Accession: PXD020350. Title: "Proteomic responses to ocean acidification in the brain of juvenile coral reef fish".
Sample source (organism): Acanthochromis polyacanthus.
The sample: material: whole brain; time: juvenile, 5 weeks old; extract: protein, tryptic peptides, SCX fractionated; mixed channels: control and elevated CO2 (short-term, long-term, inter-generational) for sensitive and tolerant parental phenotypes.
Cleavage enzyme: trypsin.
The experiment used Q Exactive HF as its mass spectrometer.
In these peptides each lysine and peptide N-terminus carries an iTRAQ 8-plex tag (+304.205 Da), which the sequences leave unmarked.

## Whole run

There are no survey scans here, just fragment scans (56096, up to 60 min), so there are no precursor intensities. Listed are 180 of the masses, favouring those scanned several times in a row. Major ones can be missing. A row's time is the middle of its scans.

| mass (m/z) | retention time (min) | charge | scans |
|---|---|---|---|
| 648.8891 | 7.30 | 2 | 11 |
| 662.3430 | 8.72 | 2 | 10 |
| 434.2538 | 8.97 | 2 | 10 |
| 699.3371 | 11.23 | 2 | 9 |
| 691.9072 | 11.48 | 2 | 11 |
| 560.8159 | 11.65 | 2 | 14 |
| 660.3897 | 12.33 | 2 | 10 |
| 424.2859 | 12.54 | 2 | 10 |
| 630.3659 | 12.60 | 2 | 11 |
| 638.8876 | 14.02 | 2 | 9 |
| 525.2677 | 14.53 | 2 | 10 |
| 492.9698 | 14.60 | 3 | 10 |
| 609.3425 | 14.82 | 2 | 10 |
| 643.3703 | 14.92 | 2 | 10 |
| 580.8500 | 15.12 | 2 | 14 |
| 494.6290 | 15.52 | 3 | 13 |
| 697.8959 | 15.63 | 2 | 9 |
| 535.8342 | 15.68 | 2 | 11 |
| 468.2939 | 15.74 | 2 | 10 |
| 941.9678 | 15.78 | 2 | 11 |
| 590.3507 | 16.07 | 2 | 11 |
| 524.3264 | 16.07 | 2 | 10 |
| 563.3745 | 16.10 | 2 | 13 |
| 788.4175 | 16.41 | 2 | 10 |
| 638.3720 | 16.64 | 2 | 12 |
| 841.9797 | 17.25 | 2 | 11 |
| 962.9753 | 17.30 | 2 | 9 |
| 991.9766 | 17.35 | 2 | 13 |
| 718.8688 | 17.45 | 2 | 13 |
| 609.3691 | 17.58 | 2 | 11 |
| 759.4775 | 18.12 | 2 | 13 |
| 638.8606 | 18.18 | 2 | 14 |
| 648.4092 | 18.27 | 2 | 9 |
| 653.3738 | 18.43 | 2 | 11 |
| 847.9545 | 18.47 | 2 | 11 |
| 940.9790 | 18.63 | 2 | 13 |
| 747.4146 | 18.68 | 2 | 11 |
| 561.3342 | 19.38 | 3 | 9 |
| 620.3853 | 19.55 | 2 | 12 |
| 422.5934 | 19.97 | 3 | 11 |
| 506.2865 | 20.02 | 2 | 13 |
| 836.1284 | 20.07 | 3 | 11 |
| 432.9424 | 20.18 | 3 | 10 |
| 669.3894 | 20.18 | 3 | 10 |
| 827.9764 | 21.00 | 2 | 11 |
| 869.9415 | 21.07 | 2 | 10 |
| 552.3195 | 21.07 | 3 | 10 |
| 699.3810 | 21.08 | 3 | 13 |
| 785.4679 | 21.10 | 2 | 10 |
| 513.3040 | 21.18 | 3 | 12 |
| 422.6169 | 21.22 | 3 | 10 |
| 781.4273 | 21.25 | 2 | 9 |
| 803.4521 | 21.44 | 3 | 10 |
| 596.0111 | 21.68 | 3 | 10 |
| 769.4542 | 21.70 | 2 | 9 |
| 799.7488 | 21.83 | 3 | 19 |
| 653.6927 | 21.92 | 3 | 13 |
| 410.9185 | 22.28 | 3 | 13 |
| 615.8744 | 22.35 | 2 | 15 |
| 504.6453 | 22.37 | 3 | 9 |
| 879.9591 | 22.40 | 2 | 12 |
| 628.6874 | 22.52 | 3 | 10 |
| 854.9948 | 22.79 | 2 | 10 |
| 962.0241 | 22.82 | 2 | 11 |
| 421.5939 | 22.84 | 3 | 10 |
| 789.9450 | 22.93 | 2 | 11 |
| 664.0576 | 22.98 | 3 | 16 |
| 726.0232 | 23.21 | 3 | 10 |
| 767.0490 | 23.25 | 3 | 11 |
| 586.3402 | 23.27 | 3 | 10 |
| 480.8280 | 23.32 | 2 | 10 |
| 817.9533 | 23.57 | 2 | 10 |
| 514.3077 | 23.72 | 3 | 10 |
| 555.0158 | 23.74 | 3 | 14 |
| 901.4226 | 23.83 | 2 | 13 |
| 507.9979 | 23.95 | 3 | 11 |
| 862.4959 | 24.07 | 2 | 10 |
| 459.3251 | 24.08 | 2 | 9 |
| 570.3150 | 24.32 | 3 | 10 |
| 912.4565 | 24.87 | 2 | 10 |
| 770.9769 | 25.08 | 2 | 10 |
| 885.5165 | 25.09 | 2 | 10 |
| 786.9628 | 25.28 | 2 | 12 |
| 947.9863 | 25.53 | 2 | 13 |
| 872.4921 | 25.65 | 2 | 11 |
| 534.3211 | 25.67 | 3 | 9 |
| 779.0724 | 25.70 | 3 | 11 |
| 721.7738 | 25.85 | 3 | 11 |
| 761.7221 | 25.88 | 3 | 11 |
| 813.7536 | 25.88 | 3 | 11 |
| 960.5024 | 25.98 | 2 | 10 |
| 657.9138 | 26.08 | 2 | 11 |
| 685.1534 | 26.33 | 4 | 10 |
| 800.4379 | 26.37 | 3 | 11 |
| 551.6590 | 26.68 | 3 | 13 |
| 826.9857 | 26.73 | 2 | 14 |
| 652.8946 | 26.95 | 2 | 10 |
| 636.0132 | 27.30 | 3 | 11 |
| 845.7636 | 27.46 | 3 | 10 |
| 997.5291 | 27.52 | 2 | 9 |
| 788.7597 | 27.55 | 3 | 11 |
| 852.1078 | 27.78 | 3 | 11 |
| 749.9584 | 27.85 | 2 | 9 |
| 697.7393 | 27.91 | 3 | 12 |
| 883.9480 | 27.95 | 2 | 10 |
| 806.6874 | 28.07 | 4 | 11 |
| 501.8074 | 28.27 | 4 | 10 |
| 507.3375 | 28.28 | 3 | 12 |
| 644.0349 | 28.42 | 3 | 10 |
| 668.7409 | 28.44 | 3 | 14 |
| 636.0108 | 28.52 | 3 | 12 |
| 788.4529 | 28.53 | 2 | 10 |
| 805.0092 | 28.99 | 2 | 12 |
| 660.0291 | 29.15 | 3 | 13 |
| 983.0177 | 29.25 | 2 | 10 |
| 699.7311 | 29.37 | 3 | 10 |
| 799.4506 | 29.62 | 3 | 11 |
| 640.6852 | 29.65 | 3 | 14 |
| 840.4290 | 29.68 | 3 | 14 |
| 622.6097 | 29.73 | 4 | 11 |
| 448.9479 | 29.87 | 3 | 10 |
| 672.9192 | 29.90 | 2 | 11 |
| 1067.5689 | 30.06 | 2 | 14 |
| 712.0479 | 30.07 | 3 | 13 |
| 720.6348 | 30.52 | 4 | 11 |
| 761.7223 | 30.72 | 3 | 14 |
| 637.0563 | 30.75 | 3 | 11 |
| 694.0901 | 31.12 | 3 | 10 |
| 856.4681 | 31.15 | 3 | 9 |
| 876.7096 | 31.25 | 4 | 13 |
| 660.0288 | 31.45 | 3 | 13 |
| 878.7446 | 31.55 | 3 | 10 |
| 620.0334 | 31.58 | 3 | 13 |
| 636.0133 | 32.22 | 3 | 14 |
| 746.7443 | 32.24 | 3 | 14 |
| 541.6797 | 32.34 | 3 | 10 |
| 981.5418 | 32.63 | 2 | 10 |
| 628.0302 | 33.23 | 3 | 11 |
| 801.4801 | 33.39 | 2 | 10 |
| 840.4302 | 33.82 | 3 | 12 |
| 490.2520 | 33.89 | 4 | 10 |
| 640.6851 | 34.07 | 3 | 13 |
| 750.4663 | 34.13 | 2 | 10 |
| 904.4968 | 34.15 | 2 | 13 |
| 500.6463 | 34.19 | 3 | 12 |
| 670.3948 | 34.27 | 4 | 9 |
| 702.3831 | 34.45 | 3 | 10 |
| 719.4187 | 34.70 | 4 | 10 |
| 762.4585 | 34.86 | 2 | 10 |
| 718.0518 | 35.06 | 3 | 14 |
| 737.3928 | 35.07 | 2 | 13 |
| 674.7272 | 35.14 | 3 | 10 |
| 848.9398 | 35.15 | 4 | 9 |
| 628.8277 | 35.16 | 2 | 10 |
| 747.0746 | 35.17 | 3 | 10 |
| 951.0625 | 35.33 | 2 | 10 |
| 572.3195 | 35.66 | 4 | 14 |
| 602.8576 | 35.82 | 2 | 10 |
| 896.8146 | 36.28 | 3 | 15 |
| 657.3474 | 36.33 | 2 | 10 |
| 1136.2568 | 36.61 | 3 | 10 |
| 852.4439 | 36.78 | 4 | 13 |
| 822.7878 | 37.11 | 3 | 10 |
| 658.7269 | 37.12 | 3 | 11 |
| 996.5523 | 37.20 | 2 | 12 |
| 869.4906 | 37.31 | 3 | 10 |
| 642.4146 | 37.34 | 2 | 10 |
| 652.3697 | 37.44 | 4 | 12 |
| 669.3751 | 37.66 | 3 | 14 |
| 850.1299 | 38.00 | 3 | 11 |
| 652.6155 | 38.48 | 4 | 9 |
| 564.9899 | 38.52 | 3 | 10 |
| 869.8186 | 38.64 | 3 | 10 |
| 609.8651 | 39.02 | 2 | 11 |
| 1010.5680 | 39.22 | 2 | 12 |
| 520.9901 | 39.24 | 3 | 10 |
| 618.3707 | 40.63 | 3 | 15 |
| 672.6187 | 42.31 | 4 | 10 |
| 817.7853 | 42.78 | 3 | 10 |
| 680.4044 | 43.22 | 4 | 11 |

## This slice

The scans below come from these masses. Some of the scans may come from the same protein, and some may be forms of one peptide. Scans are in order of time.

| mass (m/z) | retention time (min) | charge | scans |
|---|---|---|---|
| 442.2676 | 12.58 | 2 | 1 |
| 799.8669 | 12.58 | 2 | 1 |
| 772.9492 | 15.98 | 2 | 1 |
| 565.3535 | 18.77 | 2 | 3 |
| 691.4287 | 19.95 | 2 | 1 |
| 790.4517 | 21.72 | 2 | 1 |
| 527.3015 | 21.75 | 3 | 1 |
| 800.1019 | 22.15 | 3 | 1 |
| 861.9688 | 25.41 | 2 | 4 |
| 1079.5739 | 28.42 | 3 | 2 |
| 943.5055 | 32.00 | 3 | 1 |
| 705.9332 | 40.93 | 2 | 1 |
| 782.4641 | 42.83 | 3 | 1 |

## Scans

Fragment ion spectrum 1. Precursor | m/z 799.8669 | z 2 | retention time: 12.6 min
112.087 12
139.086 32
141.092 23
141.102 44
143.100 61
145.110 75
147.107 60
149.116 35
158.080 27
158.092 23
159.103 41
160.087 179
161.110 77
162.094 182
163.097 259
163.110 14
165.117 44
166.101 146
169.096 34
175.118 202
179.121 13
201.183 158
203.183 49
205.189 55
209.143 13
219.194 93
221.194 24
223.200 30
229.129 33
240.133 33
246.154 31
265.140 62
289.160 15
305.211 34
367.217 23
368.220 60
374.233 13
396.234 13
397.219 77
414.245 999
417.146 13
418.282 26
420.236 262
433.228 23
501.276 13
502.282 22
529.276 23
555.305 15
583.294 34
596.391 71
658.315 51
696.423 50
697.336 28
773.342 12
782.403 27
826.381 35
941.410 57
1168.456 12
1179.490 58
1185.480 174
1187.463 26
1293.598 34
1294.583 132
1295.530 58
Peak annotations:
112.087 → immonium R-NH3
141.102 → internal PA-CO
158.092 → y1-NH3
169.096 → internal PA
175.118 → y1
229.129 → y2-NH3
240.133 → internal PAA
246.154 → y2
265.140 → y5++
305.211 → tag ion
396.234 → y4-H2O
397.219 → y4-NH3
414.245 → y4
420.236 → b1
529.276 → y5
555.305 → a2
583.294 → b2
658.315 → y6
697.336 → b3
773.342 → y7
826.381 → b4
941.410 → b5
1168.456 → b7-NH3
1179.490 → y10
1185.480 → b7
Sequences that fit:
1. DYNEDEDPAAR (0.99)
From: IK cytokine (A0A3Q1GME0)

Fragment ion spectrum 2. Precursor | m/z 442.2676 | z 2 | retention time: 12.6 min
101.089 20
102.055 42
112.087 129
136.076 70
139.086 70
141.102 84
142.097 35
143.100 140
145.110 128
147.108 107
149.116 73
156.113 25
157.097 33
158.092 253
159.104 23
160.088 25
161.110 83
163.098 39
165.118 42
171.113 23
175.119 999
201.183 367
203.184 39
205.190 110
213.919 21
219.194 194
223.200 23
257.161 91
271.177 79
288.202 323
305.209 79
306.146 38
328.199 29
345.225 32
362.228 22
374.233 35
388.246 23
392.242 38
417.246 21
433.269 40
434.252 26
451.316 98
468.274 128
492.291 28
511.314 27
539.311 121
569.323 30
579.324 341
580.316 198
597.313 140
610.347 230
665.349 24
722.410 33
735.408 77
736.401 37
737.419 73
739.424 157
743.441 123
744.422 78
Peak annotations: nothing assigned
Sequences that fit: unidentified

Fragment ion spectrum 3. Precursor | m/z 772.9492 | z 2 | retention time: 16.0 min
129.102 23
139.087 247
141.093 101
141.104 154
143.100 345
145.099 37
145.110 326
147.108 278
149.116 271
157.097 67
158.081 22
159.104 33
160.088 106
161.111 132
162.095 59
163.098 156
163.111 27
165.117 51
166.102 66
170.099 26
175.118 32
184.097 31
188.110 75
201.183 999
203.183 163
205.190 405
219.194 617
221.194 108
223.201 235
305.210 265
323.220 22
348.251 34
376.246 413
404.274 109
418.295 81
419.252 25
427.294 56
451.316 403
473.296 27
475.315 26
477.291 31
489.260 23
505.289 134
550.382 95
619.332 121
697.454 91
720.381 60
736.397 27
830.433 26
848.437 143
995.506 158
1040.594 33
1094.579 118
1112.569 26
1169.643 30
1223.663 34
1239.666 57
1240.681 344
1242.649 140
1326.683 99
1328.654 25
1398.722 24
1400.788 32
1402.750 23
Peak annotations:
305.210 → tag ion
348.251 → a1
376.246 → b1
451.316 → y1
477.291 → a2
505.289 → b2
550.382 → y2
619.332 → b3
697.454 → y3
720.381 → b4
830.433 → b5-H2O
848.437 → b5
995.506 → b6
1040.594 → y6
1094.579 → b7
1169.643 → y7
Sequences that fit:
1. AENTQFVK (0.99)
From: heme oxygenase (biliverdin-producing) (A0A3Q1HSR0)

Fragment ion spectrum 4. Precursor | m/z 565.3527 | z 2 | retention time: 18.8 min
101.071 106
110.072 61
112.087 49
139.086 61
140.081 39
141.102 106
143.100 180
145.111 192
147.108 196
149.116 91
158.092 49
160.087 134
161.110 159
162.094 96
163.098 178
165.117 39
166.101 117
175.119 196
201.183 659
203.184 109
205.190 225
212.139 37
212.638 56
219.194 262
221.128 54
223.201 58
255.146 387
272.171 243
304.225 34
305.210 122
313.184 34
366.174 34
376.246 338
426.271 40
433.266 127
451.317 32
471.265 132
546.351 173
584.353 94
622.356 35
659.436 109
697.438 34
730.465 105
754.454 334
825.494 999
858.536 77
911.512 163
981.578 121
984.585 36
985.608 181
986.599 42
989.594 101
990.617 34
Peak annotations:
101.071 → immonium Q
112.087 → immonium R-NH3
158.092 → y1-NH3
175.119 → y1
255.146 → y2-NH3
272.171 → y2
305.210 → tag ion
313.184 → internal LAQ
376.246 → b1
426.271 → internal LLAQ
433.266 → b2
471.265 → y4
546.351 → b3
584.353 → y5
659.436 → b4
697.438 → y6
730.465 → b5
754.454 → y7
858.536 → b6
Sequences that fit:
1. AGLLAQPR (0.99)
From: Mitochondrial import inner membrane translocase subunit (A0A3Q1FFH8)

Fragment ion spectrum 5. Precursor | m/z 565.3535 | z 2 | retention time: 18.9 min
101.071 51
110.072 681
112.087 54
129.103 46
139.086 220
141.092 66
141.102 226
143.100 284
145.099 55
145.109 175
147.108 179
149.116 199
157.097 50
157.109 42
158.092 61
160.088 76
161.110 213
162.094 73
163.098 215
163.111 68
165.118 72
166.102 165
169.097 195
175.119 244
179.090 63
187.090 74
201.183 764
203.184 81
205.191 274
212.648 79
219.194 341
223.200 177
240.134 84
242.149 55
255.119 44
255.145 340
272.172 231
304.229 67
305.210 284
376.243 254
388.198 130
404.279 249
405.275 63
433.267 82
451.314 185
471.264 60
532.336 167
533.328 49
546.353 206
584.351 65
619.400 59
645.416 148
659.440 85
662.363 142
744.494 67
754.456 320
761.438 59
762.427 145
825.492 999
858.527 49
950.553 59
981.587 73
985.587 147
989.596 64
Same precursor as scan 4 and at about the same time. Shared peaks include scan 4's b3, b4, b6, y1, y2, y4, y5 and y7.
Peak annotations:
101.071 → immonium Q
112.087 → immonium R-NH3
157.109 → y1-H2O
158.092 → y1-NH3
175.119 → y1
255.145 → y2-NH3
272.172 → y2
305.210 → tag ion
376.243 → b1
405.275 → a2
433.267 → b2
471.264 → y4
546.353 → b3
584.351 → y5
659.440 → b4
754.456 → y7
858.527 → b6
Sequences that fit:
1. AGLLAQPR (0.99)
From: Mitochondrial import inner membrane translocase subunit (A0A3Q1FFH8)

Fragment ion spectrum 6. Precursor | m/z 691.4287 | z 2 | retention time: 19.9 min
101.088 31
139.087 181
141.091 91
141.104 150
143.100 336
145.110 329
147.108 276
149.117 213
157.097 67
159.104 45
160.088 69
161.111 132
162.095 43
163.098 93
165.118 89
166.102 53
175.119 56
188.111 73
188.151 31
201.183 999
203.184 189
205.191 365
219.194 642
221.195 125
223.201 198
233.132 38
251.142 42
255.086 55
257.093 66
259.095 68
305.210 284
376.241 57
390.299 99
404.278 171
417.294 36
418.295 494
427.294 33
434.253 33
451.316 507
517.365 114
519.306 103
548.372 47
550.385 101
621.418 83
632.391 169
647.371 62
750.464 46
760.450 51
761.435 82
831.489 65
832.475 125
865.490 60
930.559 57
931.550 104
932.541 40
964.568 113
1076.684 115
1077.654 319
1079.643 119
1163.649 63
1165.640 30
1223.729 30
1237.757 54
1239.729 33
Peak annotations:
305.210 → tag ion
390.299 → a1
418.295 → b1
451.316 → y1
517.365 → b2
550.385 → y2
621.418 → y3
632.391 → b3
750.464 → y4
761.435 → b4
832.475 → b5
865.490 → y5
964.568 → y6
Sequences that fit:
1. LVDEAVK (0.99)
From: heme oxygenase (biliverdin-producing) (A0A3Q1HSR0)

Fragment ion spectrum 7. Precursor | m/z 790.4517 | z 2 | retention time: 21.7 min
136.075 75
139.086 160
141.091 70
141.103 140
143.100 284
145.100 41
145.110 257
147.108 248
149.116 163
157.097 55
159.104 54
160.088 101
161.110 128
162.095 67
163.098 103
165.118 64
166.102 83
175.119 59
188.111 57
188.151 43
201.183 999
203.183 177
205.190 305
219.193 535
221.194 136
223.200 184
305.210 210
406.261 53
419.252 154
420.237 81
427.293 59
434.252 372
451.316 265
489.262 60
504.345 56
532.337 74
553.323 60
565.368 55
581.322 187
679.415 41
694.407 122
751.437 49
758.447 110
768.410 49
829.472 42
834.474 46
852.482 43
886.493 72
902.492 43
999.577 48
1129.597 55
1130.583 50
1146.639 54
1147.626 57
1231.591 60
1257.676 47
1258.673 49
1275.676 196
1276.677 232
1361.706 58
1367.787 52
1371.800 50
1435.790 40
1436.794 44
Peak annotations:
136.075 → immonium Y
406.261 → a1
434.252 → b1
451.316 → y1
553.323 → a2
565.368 → y2
581.322 → b2
694.407 → b3
751.437 → b4
829.472 → y4
834.474 → b5-H2O
852.482 → b5
886.493 → y5
999.577 → y6
1129.597 → b7
1146.639 → y7
Sequences that fit:
1. EFLGTYNK (0.99)
From: Mitochondrial import inner membrane translocase subunit (A0A3Q1FFH8)

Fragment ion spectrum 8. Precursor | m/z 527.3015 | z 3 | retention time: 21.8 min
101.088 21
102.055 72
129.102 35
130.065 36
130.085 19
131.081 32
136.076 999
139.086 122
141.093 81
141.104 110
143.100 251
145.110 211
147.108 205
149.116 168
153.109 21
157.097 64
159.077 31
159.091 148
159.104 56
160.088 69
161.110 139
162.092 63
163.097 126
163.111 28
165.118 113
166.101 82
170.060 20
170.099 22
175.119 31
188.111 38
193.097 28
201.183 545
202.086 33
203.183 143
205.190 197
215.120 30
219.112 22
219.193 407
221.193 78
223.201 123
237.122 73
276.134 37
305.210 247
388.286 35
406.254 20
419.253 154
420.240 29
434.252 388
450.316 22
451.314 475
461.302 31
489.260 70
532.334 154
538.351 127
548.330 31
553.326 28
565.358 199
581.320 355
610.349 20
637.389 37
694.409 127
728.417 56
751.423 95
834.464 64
The same neutral mass as scan 7, at another charge and at about the same time. The peaks in common include scan 7's b1, b2, b3, b4, y1 and y2.
Peak annotations:
102.055 → immonium E
136.076 → immonium Y
305.210 → tag ion
406.254 → a1
434.252 → b1
451.314 → y1
548.330 → y2-NH3
553.326 → a2
565.358 → y2
581.320 → b2
694.409 → b3
728.417 → y3
751.423 → b4
834.464 → b5-H2O
Sequences that fit:
1. EFLGTYNK (0.99)
From: Mitochondrial import inner membrane translocase subunit (A0A3Q1FFH8)

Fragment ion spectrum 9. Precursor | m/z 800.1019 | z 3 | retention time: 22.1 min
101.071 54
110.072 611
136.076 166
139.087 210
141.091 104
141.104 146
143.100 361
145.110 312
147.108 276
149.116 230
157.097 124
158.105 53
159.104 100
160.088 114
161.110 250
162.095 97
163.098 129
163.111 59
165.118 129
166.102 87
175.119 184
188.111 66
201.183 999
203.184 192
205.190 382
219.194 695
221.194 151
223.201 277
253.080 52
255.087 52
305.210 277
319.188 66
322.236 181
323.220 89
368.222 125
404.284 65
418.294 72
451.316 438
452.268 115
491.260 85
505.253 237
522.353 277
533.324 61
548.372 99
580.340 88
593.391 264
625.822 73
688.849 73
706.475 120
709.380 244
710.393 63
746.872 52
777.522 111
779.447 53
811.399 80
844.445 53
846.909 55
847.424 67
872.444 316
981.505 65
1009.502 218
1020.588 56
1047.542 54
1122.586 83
Peak annotations:
101.071 → immonium Q
110.072 → immonium H
136.076 → immonium Y
305.210 → tag ion
451.316 → y1
505.253 → b5++
522.353 → y2
580.340 → b2
593.391 → y3
625.822 → b7++
706.475 → y4
709.380 → b3
746.872 → b9++
811.399 → b10++
844.445 → a4
846.909 → b11++
872.444 → b4
981.505 → a5
1009.502 → b5
1020.588 → y7
1122.586 → b6
Sequences that fit:
1. FQEYHIQQNEALAAK (0.99)
From: Mitochondrial import inner membrane translocase subunit (A0A3Q1FFH8)

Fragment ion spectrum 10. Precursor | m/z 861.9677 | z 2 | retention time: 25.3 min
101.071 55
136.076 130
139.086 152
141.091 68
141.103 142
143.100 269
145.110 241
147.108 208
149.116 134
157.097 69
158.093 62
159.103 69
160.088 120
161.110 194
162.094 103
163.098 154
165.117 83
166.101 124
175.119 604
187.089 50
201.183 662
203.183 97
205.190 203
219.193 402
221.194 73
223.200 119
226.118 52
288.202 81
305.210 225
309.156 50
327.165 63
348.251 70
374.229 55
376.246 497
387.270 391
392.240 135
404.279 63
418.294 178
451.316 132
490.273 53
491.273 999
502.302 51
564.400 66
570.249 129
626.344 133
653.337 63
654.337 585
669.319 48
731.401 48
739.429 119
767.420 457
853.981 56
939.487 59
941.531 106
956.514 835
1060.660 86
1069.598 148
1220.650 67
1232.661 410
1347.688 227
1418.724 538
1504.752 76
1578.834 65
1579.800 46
Peak annotations:
101.071 → immonium Q
136.076 → immonium Y
158.093 → y1-NH3
175.119 → y1
288.202 → y2
305.210 → tag ion
309.156 → internal PTQ-H2O
327.165 → internal PTQ
348.251 → a1
376.246 → b1
387.270 → y3
491.273 → b2
502.302 → y4
570.249 → internal PTQQD
626.344 → a3
654.337 → b3
669.319 → internal PTQQDV
739.429 → a4
767.420 → b4
939.487 → y8-NH3
956.514 → y8
1069.598 → y9
1232.661 → y10
1347.688 → y11
Sequences that fit:
1. ADYIPTQQDVLR (0.99)
From: Guanine nucleotide-binding protein G(i) subunit alpha-2 (A0A3Q1G620)

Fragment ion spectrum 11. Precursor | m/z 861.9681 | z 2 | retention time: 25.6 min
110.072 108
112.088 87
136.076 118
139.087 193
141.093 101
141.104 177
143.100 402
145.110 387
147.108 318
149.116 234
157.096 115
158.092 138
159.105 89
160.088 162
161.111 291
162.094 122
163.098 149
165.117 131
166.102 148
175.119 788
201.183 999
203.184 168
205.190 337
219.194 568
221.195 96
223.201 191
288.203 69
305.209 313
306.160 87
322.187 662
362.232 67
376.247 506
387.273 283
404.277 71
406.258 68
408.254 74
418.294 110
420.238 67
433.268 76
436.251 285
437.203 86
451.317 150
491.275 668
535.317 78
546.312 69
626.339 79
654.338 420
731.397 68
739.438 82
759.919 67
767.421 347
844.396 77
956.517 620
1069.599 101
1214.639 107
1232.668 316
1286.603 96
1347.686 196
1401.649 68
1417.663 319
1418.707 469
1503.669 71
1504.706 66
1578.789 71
Same precursor as scan 10 and at about the same time. Recurring here: that scan's b4, y1, y2, y3, y8, y9, y10 and y11.
Peak annotations:
112.088 → immonium R-NH3
136.076 → immonium Y
158.092 → y1-NH3
175.119 → y1
288.203 → y2
376.247 → b1
387.273 → y3
491.275 → b2
626.339 → a3
654.338 → b3
767.421 → b4
956.517 → y8
1069.599 → y9
1214.639 → y10-H2O
1232.668 → y10
1347.686 → y11
1418.707 → b10-NH3
Sequences that fit:
1. ADYIPTQQDVLR (0.99)
From: Guanine nucleotide-binding protein G(i) subunit alpha-2 (A0A3Q1G620)

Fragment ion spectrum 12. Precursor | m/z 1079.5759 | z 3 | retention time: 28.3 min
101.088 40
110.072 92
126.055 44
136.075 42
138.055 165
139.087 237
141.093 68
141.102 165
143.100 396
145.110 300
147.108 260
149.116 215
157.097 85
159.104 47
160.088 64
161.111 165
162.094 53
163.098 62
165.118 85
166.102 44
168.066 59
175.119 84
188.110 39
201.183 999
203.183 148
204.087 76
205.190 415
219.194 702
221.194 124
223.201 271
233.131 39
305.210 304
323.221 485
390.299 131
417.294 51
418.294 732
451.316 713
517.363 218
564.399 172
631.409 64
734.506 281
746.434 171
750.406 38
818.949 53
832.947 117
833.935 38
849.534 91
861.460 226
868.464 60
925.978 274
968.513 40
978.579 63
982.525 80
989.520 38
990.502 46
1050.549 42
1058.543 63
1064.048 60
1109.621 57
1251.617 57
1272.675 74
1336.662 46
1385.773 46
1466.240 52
Peak annotations: nothing assigned
Sequences that fit: no peptide assigned

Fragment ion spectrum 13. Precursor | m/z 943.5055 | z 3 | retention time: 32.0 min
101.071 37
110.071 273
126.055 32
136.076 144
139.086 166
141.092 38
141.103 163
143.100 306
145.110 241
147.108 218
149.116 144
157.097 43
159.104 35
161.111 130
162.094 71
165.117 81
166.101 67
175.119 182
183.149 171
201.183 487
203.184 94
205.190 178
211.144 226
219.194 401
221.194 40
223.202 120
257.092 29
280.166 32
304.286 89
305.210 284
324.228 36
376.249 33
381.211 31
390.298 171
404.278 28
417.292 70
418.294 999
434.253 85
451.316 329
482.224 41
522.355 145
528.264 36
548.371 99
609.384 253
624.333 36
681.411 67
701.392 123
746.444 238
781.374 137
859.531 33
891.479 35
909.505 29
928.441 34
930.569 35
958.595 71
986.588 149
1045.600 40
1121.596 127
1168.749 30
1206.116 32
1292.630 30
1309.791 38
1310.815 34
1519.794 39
Peak annotations:
101.071 → immonium Q
110.071 → immonium H
136.076 → immonium Y
305.210 → tag ion
390.298 → a1
418.294 → b1
451.316 → y1
482.224 → internal PPTGE
522.355 → y2
609.384 → y3
746.444 → y4
859.531 → y5
930.569 → y6
1045.600 → y7
1206.116 → y19++
Sequences that fit:
1. LPPTGEGLEFYQFDAIHSAK (0.90)
From: heme oxygenase (biliverdin-producing) (A0A3Q1HSR0)

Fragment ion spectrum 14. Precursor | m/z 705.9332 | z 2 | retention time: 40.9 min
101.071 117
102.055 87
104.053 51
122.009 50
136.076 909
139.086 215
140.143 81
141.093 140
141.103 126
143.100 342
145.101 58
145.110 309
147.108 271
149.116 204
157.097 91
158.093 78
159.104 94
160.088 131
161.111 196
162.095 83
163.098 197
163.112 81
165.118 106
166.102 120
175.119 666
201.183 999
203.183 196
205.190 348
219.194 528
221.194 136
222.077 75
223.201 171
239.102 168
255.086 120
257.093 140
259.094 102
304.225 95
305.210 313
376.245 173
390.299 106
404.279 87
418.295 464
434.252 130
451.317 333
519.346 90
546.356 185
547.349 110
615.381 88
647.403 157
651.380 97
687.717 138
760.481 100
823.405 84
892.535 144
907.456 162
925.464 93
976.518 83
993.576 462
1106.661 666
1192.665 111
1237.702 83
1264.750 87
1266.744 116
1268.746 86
Peak annotations:
101.071 → immonium Q
136.076 → immonium Y
158.093 → y1-NH3
175.119 → y1
305.210 → tag ion
390.299 → a1
418.295 → b1
519.346 → b2
647.403 → b3
651.380 → y5
760.481 → b4
892.535 → y7
993.576 → y8
1106.661 → b7-NH3
Sequences that fit:
1. LTQILSYLR (0.99)
From: IK cytokine (A0A3Q1GME0)

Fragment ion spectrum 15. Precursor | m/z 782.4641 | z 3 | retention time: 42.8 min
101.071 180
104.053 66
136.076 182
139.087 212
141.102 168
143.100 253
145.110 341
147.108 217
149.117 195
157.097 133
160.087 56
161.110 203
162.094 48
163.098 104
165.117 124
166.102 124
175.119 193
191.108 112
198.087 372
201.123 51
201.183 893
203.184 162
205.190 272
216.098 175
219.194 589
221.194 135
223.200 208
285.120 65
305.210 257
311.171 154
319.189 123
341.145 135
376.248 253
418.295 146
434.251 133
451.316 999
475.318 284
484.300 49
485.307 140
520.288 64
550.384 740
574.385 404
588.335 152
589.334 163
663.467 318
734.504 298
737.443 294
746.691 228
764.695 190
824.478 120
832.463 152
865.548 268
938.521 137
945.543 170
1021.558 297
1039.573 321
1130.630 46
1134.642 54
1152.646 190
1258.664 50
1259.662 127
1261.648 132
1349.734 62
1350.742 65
Peak annotations:
101.071 → immonium Q
104.053 → immonium M
136.076 → immonium Y
305.210 → tag ion
376.248 → b1
451.316 → y1
475.318 → b2
550.384 → y2
574.385 → b3
663.467 → y3
734.504 → y4
737.443 → b4
824.478 → b5
865.548 → y5
938.521 → b6
1021.558 → b7-H2O
1039.573 → b7
1134.642 → b8-H2O
1152.646 → b8
1349.734 → b10-H2O
1350.742 → b10-H2O isotope
Sequences that fit:
1. AVVYSNTIQSIMAIVK (0.99)
From: Guanine nucleotide-binding protein G(i) subunit alpha-2 (A0A3Q1G620)

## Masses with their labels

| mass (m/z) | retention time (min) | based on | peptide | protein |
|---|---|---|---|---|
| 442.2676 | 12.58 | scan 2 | no label | - |
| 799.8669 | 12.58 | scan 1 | DYNEDEDPAAR | IK cytokine (A0A3Q1GME0) |
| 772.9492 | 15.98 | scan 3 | AENTQFVK | heme oxygenase (biliverdin-producing) (A0A3Q1HSR0) |
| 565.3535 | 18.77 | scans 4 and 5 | AGLLAQPR | Mitochondrial import inner membrane translocase subunit (A0A3Q1FFH8) |
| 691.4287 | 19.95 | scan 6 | LVDEAVK | heme oxygenase (biliverdin-producing) (A0A3Q1HSR0) |
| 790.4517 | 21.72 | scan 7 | EFLGTYNK | Mitochondrial import inner membrane translocase subunit (A0A3Q1FFH8) |
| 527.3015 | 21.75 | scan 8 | EFLGTYNK | Mitochondrial import inner membrane translocase subunit (A0A3Q1FFH8) |
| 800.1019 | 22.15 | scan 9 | FQEYHIQQNEALAAK | Mitochondrial import inner membrane translocase subunit (A0A3Q1FFH8) |
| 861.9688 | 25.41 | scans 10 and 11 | ADYIPTQQDVLR | Guanine nucleotide-binding protein G(i) subunit alpha-2 (A0A3Q1G620) |
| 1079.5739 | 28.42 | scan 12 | no label | - |
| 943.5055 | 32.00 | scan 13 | LPPTGEGLEFYQFDAIHSAK | heme oxygenase (biliverdin-producing) (A0A3Q1HSR0) |
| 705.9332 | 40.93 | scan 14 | LTQILSYLR | IK cytokine (A0A3Q1GME0) |
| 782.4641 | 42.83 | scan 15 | AVVYSNTIQSIMAIVK | Guanine nucleotide-binding protein G(i) subunit alpha-2 (A0A3Q1G620) |

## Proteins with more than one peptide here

- Scans 1 and 14: 2 peptides of IK cytokine (A0A3Q1GME0). These scans cover residues 61-71 and 280-288 of its 513 residues.
- Scans 3, 6 and 13: 3 peptides of heme oxygenase (biliverdin-producing) (A0A3Q1HSR0). These scans cover residues 39-46, 168-187 and 210-216 of its 306 residues.
- Scans 4, 5, 7, 8 and 9: 3 peptides of Mitochondrial import inner membrane translocase subunit (A0A3Q1FFH8). These scans cover residues 16-23 and 67-89 of its 89 residues.
- Scans 10, 11 and 15: 2 peptides of Guanine nucleotide-binding protein G(i) subunit alpha-2 (A0A3Q1G620). These scans cover residues 71-86 and 166-177 of its 355 residues.